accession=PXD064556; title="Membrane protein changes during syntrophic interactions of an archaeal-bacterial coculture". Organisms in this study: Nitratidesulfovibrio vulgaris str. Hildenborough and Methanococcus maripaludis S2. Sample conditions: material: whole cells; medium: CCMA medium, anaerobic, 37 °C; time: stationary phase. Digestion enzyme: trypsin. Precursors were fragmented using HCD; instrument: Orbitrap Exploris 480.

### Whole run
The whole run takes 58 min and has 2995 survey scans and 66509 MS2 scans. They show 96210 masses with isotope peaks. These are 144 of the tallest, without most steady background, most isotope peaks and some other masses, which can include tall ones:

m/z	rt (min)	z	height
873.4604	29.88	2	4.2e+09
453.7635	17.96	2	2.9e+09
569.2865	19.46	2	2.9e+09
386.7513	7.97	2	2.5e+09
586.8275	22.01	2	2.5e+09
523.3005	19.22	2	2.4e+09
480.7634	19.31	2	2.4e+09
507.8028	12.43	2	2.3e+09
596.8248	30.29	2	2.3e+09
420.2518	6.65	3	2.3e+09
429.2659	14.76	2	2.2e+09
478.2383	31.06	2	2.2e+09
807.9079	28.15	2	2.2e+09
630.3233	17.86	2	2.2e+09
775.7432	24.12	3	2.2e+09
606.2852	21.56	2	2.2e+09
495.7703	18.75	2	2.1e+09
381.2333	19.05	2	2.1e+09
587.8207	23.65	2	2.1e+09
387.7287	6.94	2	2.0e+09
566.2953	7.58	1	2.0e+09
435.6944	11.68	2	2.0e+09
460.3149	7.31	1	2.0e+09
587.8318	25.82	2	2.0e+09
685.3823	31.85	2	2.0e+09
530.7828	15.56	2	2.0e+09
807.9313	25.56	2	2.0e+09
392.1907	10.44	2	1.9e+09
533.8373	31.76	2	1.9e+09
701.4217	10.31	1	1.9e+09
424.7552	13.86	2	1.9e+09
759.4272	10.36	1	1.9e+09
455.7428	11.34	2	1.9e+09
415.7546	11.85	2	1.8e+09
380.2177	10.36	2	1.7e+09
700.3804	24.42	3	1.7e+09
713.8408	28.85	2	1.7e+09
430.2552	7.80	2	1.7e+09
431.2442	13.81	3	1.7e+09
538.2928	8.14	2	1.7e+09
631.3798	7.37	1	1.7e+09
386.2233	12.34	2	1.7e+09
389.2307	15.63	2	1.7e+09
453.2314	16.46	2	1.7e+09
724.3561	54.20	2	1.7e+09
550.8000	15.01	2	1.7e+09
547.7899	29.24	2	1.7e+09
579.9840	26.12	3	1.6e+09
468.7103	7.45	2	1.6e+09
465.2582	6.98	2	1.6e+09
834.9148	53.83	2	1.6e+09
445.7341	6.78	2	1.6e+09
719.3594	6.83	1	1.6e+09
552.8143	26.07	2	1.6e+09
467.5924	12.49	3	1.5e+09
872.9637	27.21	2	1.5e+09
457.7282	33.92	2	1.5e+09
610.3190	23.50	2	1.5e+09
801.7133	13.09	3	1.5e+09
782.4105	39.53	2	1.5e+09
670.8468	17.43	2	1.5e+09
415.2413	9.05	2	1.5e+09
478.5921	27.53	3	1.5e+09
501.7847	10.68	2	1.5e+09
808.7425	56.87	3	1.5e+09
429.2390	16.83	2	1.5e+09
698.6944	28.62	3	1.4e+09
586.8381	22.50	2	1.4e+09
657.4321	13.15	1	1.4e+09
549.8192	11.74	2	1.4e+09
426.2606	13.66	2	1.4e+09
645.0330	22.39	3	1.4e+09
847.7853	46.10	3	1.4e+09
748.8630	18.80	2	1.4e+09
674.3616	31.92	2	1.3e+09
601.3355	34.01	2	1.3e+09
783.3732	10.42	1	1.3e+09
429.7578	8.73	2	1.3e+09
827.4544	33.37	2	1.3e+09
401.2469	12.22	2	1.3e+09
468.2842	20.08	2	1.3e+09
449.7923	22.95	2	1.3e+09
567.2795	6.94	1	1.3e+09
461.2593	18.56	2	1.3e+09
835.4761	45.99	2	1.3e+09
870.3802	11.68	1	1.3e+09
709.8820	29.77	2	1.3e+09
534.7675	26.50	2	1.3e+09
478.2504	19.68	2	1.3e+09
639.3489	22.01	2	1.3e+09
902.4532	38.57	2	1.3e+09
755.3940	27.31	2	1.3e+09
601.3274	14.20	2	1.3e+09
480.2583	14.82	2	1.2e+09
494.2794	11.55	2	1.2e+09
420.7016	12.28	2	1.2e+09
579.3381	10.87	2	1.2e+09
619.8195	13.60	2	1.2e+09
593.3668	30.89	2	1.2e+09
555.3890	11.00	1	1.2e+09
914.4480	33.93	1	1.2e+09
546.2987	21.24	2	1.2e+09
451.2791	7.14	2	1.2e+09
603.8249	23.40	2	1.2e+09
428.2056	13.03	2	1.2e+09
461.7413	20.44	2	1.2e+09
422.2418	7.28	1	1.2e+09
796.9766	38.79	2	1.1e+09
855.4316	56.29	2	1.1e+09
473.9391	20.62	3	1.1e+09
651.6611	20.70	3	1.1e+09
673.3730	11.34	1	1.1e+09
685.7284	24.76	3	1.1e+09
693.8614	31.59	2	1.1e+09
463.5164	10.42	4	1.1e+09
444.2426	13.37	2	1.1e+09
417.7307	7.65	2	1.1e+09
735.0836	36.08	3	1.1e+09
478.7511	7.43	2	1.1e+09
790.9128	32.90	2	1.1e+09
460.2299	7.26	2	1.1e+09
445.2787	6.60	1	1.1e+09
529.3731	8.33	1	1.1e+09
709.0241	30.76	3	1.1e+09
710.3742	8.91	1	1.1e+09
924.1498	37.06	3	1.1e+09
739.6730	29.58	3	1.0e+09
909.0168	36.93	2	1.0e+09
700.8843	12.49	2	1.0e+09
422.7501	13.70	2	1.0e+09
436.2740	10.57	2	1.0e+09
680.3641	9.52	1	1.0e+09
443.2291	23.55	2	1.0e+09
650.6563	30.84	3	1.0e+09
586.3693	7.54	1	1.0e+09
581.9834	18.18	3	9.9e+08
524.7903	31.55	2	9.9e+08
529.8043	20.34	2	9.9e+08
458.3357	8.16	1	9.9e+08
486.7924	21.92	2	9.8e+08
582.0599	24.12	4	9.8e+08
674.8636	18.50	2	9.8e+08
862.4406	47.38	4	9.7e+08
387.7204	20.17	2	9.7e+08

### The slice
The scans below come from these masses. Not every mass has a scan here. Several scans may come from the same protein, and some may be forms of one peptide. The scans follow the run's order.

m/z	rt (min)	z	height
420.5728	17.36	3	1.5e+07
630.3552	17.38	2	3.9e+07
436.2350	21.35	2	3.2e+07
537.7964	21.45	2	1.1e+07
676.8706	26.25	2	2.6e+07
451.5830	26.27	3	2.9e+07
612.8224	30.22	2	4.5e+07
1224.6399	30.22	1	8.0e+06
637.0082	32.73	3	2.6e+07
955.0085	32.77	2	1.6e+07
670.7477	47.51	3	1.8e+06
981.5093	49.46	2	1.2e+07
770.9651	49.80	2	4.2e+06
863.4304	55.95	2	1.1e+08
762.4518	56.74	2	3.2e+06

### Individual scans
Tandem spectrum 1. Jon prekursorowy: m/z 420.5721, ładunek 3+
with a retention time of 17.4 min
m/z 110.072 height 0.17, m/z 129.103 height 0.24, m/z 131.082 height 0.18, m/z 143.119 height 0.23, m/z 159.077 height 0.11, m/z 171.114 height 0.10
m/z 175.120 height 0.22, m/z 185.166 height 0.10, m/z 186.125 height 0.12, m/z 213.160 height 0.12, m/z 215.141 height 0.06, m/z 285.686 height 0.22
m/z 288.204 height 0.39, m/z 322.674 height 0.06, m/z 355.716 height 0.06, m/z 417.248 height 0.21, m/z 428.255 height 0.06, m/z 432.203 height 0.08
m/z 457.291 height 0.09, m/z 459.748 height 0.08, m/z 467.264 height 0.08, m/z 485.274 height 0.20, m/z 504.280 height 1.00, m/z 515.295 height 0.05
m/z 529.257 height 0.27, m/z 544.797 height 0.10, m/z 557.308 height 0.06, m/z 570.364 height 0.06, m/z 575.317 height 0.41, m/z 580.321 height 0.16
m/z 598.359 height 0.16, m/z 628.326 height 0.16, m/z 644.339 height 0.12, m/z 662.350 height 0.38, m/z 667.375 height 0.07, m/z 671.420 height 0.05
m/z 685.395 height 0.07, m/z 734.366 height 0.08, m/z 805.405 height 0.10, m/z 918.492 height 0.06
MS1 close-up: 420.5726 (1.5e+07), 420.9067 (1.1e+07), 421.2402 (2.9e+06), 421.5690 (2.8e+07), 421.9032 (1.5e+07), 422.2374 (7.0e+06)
Putative peptide: GKIEGLSASEIR
Reliability: 0.99
Alternatives: none
Fragment matches: y4 = 504.28, y5 = 575.32, y2 = 288.20, y6 = 662.35, internal-GL-CO = 143.12, y1 = 175.12, y3 = 417.25, b5 = 485.27, internal-SA-CO = 131.08, b6 = 598.36, y6-H2O = 644.34, b2 = 186.13, internal-SA = 159.08, internal-GL = 171.11, b5-H2O = 467.26, b7 = 685.40, b7-H2O = 667.38, y6-H2O++ = 322.67, b4 = 428.26, y5-H2O = 557.31, a6 = 570.36

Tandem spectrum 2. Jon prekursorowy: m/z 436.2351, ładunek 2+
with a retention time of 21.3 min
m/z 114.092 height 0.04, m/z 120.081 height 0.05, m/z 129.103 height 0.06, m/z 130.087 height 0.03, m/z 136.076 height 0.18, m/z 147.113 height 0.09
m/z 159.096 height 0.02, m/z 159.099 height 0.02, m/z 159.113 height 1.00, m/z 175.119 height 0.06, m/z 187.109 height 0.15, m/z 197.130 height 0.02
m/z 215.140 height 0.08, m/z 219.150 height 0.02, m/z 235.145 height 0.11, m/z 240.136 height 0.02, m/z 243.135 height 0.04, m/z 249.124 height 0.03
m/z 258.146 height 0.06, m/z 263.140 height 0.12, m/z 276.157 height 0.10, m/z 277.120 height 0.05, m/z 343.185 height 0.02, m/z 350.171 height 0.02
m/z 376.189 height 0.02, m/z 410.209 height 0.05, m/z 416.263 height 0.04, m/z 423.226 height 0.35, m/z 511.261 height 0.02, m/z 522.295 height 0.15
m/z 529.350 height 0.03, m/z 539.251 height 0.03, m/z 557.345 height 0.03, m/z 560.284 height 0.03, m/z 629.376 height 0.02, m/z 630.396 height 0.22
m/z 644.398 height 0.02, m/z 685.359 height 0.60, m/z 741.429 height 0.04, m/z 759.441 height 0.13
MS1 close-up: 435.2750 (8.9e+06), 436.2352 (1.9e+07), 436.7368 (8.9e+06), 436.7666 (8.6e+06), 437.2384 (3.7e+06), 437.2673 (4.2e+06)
Putative peptide: SVYVFEK
Reliability: 0.99
Alternatives: none
Fragment matches: a2 = 159.11, y5 = 685.36, y3 = 423.23, Imm-Y = 136.08, b2 = 187.11, y4 = 522.30, internal-VY = 263.14, internal-VY-CO = 235.15, y2 = 276.16, y1 = 147.11, y2-H2O = 258.15, y1-H2O = 129.10, internal-YVF = 410.21, internal-FE = 277.12, Imm-F = 120.08, y1-NH3 = 130.09, internal-YVFE = 539.25, internal-FE-CO = 249.12, y5++ = 343.19, b3 = 350.17, internal-VFE = 376.19

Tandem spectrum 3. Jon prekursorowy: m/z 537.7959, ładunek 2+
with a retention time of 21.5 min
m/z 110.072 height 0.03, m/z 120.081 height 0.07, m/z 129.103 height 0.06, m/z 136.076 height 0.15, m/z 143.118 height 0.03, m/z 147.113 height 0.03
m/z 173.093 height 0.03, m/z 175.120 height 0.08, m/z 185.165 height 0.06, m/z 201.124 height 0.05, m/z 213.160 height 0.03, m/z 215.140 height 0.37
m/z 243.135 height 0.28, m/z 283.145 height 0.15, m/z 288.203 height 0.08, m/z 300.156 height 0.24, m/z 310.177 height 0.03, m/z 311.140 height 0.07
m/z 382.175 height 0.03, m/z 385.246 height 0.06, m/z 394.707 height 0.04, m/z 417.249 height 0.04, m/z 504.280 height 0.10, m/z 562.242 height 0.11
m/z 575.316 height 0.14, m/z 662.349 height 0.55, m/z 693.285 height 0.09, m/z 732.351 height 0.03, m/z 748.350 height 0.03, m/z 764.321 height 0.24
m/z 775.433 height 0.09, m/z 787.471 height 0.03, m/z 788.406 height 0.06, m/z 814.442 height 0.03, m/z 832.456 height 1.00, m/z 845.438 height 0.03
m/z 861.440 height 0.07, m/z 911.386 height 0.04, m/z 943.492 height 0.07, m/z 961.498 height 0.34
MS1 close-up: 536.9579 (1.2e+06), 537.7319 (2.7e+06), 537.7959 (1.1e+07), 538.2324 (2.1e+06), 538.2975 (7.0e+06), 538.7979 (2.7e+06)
Against scan 1, this peptide measures about 185.12 Da lighter. Shared peaks include scan 1's y1, y2, y3, y4, y5 and y6. Shifted by that mass: scan 1's b4 to 243.14 (b2 here), b5 to 300.16 (b3 here).
Putative peptide: IEGLSASEIR
Reliability: 0.99
Alternatives: none
Fragment matches: y8 = 832.46, y6 = 662.35, a2 = 215.14, y9 = 961.50, b2 = 243.14, b3 = 300.16, y5 = 575.32, y4 = 504.28, y7 = 775.43, y2 = 288.20, y1 = 175.12, y9-H2O = 943.49, internal-LS = 201.12, y3 = 417.25, y8-H2O = 814.44

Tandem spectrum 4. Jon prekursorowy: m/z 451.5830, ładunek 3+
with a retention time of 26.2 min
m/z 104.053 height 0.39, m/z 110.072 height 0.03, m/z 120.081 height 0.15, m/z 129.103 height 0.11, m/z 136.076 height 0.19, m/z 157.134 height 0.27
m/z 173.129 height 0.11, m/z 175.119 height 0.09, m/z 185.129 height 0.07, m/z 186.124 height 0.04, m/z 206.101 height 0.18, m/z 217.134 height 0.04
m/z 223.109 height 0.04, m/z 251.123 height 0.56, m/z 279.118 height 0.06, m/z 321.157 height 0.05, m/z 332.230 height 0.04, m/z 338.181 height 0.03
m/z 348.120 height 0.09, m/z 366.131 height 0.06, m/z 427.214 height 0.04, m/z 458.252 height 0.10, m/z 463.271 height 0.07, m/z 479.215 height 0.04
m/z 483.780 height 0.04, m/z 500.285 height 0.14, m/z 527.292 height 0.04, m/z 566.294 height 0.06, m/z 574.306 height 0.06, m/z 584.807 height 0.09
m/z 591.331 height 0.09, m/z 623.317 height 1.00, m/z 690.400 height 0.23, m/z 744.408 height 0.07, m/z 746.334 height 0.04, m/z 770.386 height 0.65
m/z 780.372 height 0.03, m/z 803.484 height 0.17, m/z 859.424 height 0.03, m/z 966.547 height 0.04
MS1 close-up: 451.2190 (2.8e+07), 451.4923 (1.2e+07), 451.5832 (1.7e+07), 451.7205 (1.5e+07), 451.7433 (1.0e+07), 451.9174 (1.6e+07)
Putative peptide: ALDSYLVQMGKK
Reliability: 0.99
Alternatives: none
Fragment matches: Imm-M = 104.05, a2 = 157.13, y6 = 690.40, Imm-Y = 136.08, y7 = 803.48, y1-H2O = 129.10, y5 = 591.33, internal-DSY-H2O = 348.12, y10++ = 584.81, y4 = 463.27, b2 = 185.13, internal-DSY = 366.13, y5-NH3 = 574.31, y8 = 966.55, y9++ = 527.29, y8++ = 483.78, internal-LDSY = 479.22, y3 = 332.23

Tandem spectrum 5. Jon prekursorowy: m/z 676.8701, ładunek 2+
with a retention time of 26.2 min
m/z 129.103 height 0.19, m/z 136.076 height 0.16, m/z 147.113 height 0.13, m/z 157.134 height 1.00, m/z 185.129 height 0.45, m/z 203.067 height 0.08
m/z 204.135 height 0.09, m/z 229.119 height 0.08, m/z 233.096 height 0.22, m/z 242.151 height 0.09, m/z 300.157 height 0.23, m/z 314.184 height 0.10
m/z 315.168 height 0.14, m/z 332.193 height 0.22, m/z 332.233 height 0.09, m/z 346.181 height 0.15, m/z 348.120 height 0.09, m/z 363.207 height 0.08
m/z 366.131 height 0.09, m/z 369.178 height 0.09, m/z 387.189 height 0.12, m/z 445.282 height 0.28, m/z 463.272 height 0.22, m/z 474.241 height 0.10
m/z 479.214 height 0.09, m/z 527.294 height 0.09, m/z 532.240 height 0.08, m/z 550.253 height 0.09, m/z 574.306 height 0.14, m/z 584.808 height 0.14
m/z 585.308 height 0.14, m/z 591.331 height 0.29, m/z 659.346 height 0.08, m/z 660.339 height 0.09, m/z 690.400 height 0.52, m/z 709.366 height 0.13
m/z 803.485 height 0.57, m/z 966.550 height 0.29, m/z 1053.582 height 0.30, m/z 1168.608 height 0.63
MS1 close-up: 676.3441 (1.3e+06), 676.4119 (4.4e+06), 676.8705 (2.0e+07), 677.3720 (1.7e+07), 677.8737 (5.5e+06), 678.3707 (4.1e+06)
Same neutral mass as scan 4, at another charge and at about the same time. Shared peaks include scan 4's y3, y4, y5, y6, y7, y8, y9++ and y10++.
Putative peptide: ALDSYLVQMGKK
Reliability: 0.99
Alternatives: none
Fragment matches: a2 = 157.13, y10 = 1168.61, y7 = 803.49, y6 = 690.40, b2 = 185.13, y9 = 1053.58, y8 = 966.55, y5 = 591.33, b3 = 300.16, y4 = 463.27, y1-H2O = 129.10, Imm-Y = 136.08, y5-NH3 = 574.31, y10++ iso1 = 585.31, y10++ = 584.81, y1 = 147.11, b4 = 387.19, internal-DSY-H2O = 348.12, y9++ = 527.29, b5 = 550.25, internal-DSY = 366.13, y3 = 332.23, b4-H2O = 369.18, internal-LDSY = 479.21, internal-DS = 203.07, internal-LD = 229.12, b5-H2O = 532.24

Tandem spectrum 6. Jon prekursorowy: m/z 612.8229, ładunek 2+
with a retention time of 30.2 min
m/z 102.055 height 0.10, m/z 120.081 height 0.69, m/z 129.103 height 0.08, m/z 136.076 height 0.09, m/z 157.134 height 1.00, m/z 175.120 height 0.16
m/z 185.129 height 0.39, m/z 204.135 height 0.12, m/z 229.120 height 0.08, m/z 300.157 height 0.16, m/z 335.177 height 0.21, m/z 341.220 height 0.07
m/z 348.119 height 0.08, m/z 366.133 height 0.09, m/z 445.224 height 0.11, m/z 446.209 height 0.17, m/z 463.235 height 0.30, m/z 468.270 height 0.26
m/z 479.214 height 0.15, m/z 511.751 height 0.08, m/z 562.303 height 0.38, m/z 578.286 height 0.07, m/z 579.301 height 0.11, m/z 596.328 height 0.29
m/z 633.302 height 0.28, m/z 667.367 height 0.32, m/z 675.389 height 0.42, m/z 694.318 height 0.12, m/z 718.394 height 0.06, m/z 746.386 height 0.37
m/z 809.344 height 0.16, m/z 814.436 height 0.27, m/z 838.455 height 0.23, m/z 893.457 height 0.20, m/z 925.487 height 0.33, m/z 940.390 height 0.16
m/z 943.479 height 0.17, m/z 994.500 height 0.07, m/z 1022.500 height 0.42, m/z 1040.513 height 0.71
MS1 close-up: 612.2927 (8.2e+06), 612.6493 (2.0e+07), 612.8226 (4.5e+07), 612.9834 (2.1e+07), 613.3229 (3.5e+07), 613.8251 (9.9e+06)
Relative to scan 5, the neutral mass is about 128.09 Da lighter. The peaks in common include scan 5's b2 and b3. Shifted by that mass: scan 5's y3 to 204.14 (y2 here), y4 to 335.18 (y3 here), y5 to 463.24 (y4 here), y6 to 562.30 (y5 here), y7 to 675.39 (y6 here).
Putative peptide: ALDSYLVQMGK
Reliability: 0.99
Alternatives: none
Fragment matches: a2 = 157.13, y9 = 1040.51, y9-H2O = 1022.50, y6 = 675.39, b2 = 185.13, y5 = 562.30, y8 = 925.49, y4 = 463.24, y7 = 838.46, y3 = 335.18, y4-NH3 = 446.21, b3 = 300.16, internal-LDSY = 479.21, y2 = 204.14, y4-H2O = 445.22, Imm-Y = 136.08, internal-DSY = 366.13, y1-H2O = 129.10, y9-H2O++ = 511.75, internal-LD = 229.12, internal-DSY-H2O = 348.12, internal-LVQ = 341.22
Further peaks fit a co-eluting peptide: SRYPELFEFAQGVHR (3+, m/z 612.65): y1 = 175.12, y4 = 468.27, y5 = 596.33, b5 = 633.30, y6 = 667.37, b6 = 746.39, y7 = 814.44, b7 = 893.46, y8 = 943.48

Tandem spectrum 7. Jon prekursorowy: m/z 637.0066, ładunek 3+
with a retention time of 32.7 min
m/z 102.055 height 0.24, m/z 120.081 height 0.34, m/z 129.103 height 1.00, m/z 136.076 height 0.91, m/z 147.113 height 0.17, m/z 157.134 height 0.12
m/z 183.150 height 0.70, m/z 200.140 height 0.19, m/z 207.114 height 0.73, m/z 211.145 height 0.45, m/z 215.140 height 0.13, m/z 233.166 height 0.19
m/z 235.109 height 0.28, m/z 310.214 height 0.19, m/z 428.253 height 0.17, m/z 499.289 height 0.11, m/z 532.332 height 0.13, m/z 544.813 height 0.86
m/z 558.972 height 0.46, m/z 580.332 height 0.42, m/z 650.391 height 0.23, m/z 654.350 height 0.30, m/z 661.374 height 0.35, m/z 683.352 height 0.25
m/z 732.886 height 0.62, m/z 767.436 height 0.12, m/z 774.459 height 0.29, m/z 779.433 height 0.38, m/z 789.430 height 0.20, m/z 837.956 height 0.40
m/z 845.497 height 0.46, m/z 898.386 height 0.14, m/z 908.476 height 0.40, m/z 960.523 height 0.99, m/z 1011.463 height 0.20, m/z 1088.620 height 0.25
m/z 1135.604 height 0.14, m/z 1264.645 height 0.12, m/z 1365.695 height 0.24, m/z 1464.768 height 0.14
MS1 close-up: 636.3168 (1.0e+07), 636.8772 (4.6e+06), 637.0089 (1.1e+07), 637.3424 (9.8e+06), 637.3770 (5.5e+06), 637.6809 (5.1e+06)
Putative peptide: YAPIVTENLEEFEKVK
Reliability: 0.99
Alternatives: none
Fragment matches: y1-H2O = 129.10, Imm-Y = 136.08, a2 = 207.11, y12++ = 732.89, y14+++ = 558.97, y7 = 908.48, y14++ = 837.96, y6 = 779.43, Imm-F = 120.08, internal-PIVTEN = 654.35, b2 = 235.11, y11++ = 683.35, Imm-E = 102.06, y11 = 1365.70, y5 = 650.39, y13++ = 789.43, internal-PIV = 310.21, y1 = 147.11, y9 = 1135.60, y12 = 1464.77, y10 = 1264.65
Further peaks fit a co-eluting peptide: IAKDAIEMLLR (2+, m/z 636.88): b4 = 428.25, b5 = 499.29, y4 = 532.33, y5 = 661.37, y6 = 774.46, y7 = 845.50, y8 = 960.52, y9 = 1088.62

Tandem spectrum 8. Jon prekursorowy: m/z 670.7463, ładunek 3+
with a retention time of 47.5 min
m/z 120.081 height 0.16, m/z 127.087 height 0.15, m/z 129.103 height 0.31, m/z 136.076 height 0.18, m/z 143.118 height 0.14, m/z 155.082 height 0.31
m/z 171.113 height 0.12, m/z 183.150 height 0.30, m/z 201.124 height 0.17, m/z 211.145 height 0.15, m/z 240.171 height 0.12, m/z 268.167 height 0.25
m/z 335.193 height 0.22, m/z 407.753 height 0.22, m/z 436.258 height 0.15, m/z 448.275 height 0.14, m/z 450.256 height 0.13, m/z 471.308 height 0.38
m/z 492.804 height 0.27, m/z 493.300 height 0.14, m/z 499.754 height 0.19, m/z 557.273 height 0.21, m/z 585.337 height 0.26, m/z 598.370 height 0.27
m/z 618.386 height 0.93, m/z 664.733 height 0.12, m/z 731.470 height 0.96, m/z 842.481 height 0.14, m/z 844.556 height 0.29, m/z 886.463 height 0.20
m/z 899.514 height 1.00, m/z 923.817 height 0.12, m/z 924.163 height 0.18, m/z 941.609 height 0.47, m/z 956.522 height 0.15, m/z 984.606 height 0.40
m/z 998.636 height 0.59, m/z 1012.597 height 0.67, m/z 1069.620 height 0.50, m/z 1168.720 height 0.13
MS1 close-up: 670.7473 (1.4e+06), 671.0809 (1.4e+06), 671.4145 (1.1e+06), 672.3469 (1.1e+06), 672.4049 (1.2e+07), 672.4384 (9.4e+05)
Putative peptide: LSLRQPFGIGPIIGLITSK
Reliability: 0.99
Alternatives: none
Fragment matches: b8 = 899.51, y7 = 731.47, y6 = 618.39, b9 = 1012.60, y10 = 998.64, b10 = 1069.62, y9 = 941.61, a9 = 984.61, y9++ = 471.31, internal-GP = 155.08, y1-H2O = 129.10, internal-PI-CO = 183.15, y8 = 844.56, b5 = 598.37, internal-IGP = 268.17, y3 = 335.19, b2 = 201.12, Imm-F = 120.08, internal-PI = 211.15, internal-GP-CO = 127.09, b7 = 842.48, internal-GI-CO = 143.12, y4 = 448.28, b8++ = 450.26, y12 = 1168.72, precursor-H2O+++ = 664.73, internal-GI = 171.11

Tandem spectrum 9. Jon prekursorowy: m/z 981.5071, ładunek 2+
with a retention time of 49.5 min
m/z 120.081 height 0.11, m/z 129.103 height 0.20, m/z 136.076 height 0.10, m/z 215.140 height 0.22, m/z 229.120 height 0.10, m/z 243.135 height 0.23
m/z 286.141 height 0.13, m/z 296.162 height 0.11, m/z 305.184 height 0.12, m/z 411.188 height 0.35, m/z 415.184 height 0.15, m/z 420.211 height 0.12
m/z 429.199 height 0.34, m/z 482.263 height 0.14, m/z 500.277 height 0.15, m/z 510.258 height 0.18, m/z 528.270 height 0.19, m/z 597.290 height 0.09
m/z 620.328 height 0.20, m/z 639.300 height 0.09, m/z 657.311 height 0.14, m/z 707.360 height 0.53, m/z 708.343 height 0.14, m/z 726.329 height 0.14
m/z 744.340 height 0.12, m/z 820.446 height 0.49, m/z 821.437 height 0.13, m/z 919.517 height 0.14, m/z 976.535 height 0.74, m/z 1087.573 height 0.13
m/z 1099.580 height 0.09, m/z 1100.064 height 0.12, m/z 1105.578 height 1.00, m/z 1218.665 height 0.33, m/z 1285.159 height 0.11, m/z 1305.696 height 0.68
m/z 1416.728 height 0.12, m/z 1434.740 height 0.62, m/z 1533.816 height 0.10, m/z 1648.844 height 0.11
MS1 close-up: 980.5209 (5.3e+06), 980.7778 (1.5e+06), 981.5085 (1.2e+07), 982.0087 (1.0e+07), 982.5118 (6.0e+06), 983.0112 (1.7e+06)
Putative peptide: ELADVESIEGVISSLDGTK
Reliability: 0.99
Alternatives: none
Fragment matches: y11 = 1105.58, y10 = 976.54, y13 = 1305.70, y14 = 1434.74, y7 = 707.36, y8 = 820.45, b4-H2O = 411.19, b4 = 429.20, y12 = 1218.67, b2 = 243.14, a2 = 215.14, y1-H2O = 129.10, y6 = 620.33, b5 = 528.27, b5-H2O = 510.26, a5 = 500.28, internal-ADVE = 415.18, b6 = 657.31, b7-H2O = 726.33, y9 = 919.52, y11-H2O = 1087.57, internal-ADV = 286.14, y4 = 420.21, y3 = 305.18, b7 = 744.34, y14-H2O = 1416.73, y16 = 1648.84, b3-H2O = 296.16, y15 = 1533.82, internal-VE = 229.12, b6-H2O = 639.30

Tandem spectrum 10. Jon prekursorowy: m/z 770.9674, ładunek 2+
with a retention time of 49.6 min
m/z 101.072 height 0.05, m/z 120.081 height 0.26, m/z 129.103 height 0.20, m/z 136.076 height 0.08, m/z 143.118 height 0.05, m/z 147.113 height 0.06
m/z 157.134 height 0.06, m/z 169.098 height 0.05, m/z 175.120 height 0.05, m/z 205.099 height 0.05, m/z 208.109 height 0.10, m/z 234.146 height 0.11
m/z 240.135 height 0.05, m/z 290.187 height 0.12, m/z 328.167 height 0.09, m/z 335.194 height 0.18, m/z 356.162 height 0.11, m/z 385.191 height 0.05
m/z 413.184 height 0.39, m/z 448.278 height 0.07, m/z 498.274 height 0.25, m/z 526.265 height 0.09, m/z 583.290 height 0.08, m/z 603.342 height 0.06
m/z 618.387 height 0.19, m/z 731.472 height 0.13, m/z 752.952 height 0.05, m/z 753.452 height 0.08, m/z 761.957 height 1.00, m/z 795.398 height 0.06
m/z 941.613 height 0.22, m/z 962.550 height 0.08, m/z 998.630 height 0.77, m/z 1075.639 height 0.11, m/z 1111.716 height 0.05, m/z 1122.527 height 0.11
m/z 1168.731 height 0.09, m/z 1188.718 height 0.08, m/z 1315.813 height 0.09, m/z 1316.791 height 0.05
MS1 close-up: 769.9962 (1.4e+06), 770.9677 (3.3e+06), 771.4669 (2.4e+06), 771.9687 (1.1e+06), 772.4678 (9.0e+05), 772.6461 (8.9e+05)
Relative to scan 8, the neutral mass is about 469.30 Da lighter. The peaks in common include scan 8's y3, y4, y6, y7, y9, y10 and y12.
Putative peptide: QPFGIGPIIGLITSK
Reliability: 0.99
Alternatives: none
Fragment matches: precursor-H2O++ = 761.96, y10 = 998.63, b4-NH3 = 413.18, Imm-F = 120.08, y9 = 941.61, y1-H2O = 129.10, y6 = 618.39, y3 = 335.19, y7 = 731.47, y2 = 234.15, b3-NH3 = 356.16, b11-H2O = 1075.64, b2-H2O = 208.11, y13 = 1315.81, b5-NH3 = 526.27, y12 = 1168.73, b10-H2O = 962.55, b12-H2O = 1188.72, b6-NH3 = 583.29, y4 = 448.28, y1 = 147.11, a1 = 101.07, y11 = 1111.72, internal-FG = 205.10

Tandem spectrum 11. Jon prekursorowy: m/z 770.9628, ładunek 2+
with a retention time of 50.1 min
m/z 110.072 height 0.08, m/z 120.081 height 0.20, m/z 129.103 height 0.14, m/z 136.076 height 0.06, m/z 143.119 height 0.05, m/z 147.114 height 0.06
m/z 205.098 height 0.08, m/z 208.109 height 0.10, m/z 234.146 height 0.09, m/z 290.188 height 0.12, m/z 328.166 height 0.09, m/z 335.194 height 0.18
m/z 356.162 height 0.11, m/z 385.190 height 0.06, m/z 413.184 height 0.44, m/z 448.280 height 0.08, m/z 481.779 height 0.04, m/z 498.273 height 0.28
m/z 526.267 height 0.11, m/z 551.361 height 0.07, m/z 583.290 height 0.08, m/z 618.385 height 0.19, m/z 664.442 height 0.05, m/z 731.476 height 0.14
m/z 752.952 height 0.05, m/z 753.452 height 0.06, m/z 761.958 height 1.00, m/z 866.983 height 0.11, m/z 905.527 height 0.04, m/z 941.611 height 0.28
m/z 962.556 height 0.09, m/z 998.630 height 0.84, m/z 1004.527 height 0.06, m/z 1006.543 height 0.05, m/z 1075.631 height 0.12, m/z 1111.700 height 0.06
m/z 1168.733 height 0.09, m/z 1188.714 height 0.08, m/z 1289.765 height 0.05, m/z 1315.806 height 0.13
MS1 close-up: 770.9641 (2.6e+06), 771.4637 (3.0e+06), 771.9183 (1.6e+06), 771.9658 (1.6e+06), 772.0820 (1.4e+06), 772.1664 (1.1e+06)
The same precursor as scan 10 and at about the same time. Recurring here: that scan's y3, y4, y6, y7, y9, y10, y12 and y13.
Putative peptide: QPFGIGPIIGLITSK
Reliability: 0.99
Alternatives: none
Fragment matches: precursor-H2O++ = 761.96, y10 = 998.63, b4-NH3 = 413.18, y9 = 941.61, Imm-F = 120.08, y6 = 618.39, y3 = 335.19, y1-H2O = 129.10, y7 = 731.48, y13 = 1315.81, b11-H2O = 1075.63, b3-NH3 = 356.16, b5-NH3 = 526.27, b2-H2O = 208.11, y2 = 234.15, b10-H2O = 962.56, y12 = 1168.73, y4 = 448.28, b12-H2O = 1188.71, b6-NH3 = 583.29, internal-FG = 205.10, y1 = 147.11, b13-H2O = 1289.77, b9-H2O = 905.53

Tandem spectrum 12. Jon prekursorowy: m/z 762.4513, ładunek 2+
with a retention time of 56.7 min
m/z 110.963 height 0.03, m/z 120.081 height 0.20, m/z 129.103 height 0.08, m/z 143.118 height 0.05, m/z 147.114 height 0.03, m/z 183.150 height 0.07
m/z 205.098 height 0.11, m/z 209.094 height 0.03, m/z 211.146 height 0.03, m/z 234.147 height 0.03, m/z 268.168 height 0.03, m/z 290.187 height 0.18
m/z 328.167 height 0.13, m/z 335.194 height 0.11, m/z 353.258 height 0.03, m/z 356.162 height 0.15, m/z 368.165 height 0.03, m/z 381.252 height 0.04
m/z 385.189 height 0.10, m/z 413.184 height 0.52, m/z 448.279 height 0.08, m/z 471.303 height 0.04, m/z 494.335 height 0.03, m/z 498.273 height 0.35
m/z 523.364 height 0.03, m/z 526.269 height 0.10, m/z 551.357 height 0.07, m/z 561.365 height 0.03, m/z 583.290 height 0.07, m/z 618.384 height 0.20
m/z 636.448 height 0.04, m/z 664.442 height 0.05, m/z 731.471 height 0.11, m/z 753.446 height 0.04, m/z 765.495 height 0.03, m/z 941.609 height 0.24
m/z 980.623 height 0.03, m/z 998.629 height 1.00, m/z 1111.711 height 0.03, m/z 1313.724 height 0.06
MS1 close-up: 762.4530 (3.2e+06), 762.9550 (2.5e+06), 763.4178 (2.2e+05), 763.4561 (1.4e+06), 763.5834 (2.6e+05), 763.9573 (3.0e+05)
Relative to scan 11, this peptide measures about 17.02 Da lighter. Shared peaks include that scan's y1, y2, y3, y4, y6, y7, y9 and y10.
Putative peptide: (-17.03)-QPFGIGPIIGLITSK
Reliability: 0.99
Alternatives: none
Fragment matches: y10 = 998.63, b4 = 413.18, a5 = 498.27, y9 = 941.61, Imm-F = 120.08, y6 = 618.38, b3 = 356.16, a3 = 328.17, y7 = 731.47, internal-FG = 205.10, y3 = 335.19, b5 = 526.27, a4 = 385.19, y4 = 448.28, y1-H2O = 129.10, b6 = 583.29, internal-PI-CO = 183.15, precursor-H2O++ = 753.45, y9++ = 471.30, internal-IGPI = 381.25, y2 = 234.15, internal-PIIGL = 494.34, b2 = 209.09, y5 = 561.37, internal-IGP = 268.17, y1 = 147.11, internal-PI = 211.15, y11 = 1111.71, y10-H2O = 980.62

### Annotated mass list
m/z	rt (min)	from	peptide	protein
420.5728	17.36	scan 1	GKIEGLSASEIR	atpC
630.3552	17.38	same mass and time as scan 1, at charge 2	GKIEGLSASEIR	atpC
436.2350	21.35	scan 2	SVYVFEK	atpC
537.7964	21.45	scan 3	IEGLSASEIR	atpC
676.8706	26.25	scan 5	ALDSYLVQMGKK	atpC
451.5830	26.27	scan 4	ALDSYLVQMGKK	atpC
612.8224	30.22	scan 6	ALDSYLVQMGK	atpC
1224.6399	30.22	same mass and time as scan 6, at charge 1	ALDSYLVQMGK	atpC
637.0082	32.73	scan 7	YAPIVTENLEEFEKVK	atpC
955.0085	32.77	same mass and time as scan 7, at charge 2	YAPIVTENLEEFEKVK	atpC
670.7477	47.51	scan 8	LSLRQPFGIGPIIGLITSK	atpC
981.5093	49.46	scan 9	ELADVESIEGVISSLDGTK	atpC
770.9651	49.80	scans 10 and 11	QPFGIGPIIGLITSK	atpC
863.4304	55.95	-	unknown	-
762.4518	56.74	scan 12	(-17.03)-QPFGIGPIIGLITSK	atpC

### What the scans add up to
- Scans 1, 2, 3, 4, 5, 6, 7, 8, 9, 10, 11 and 12: 9 peptides of A-type ATP synthase subunit C (atpC, Q6LYE9, Methanococcus maripaludis). These scans cover residues 290-362 and 375-386 of its 391 residues.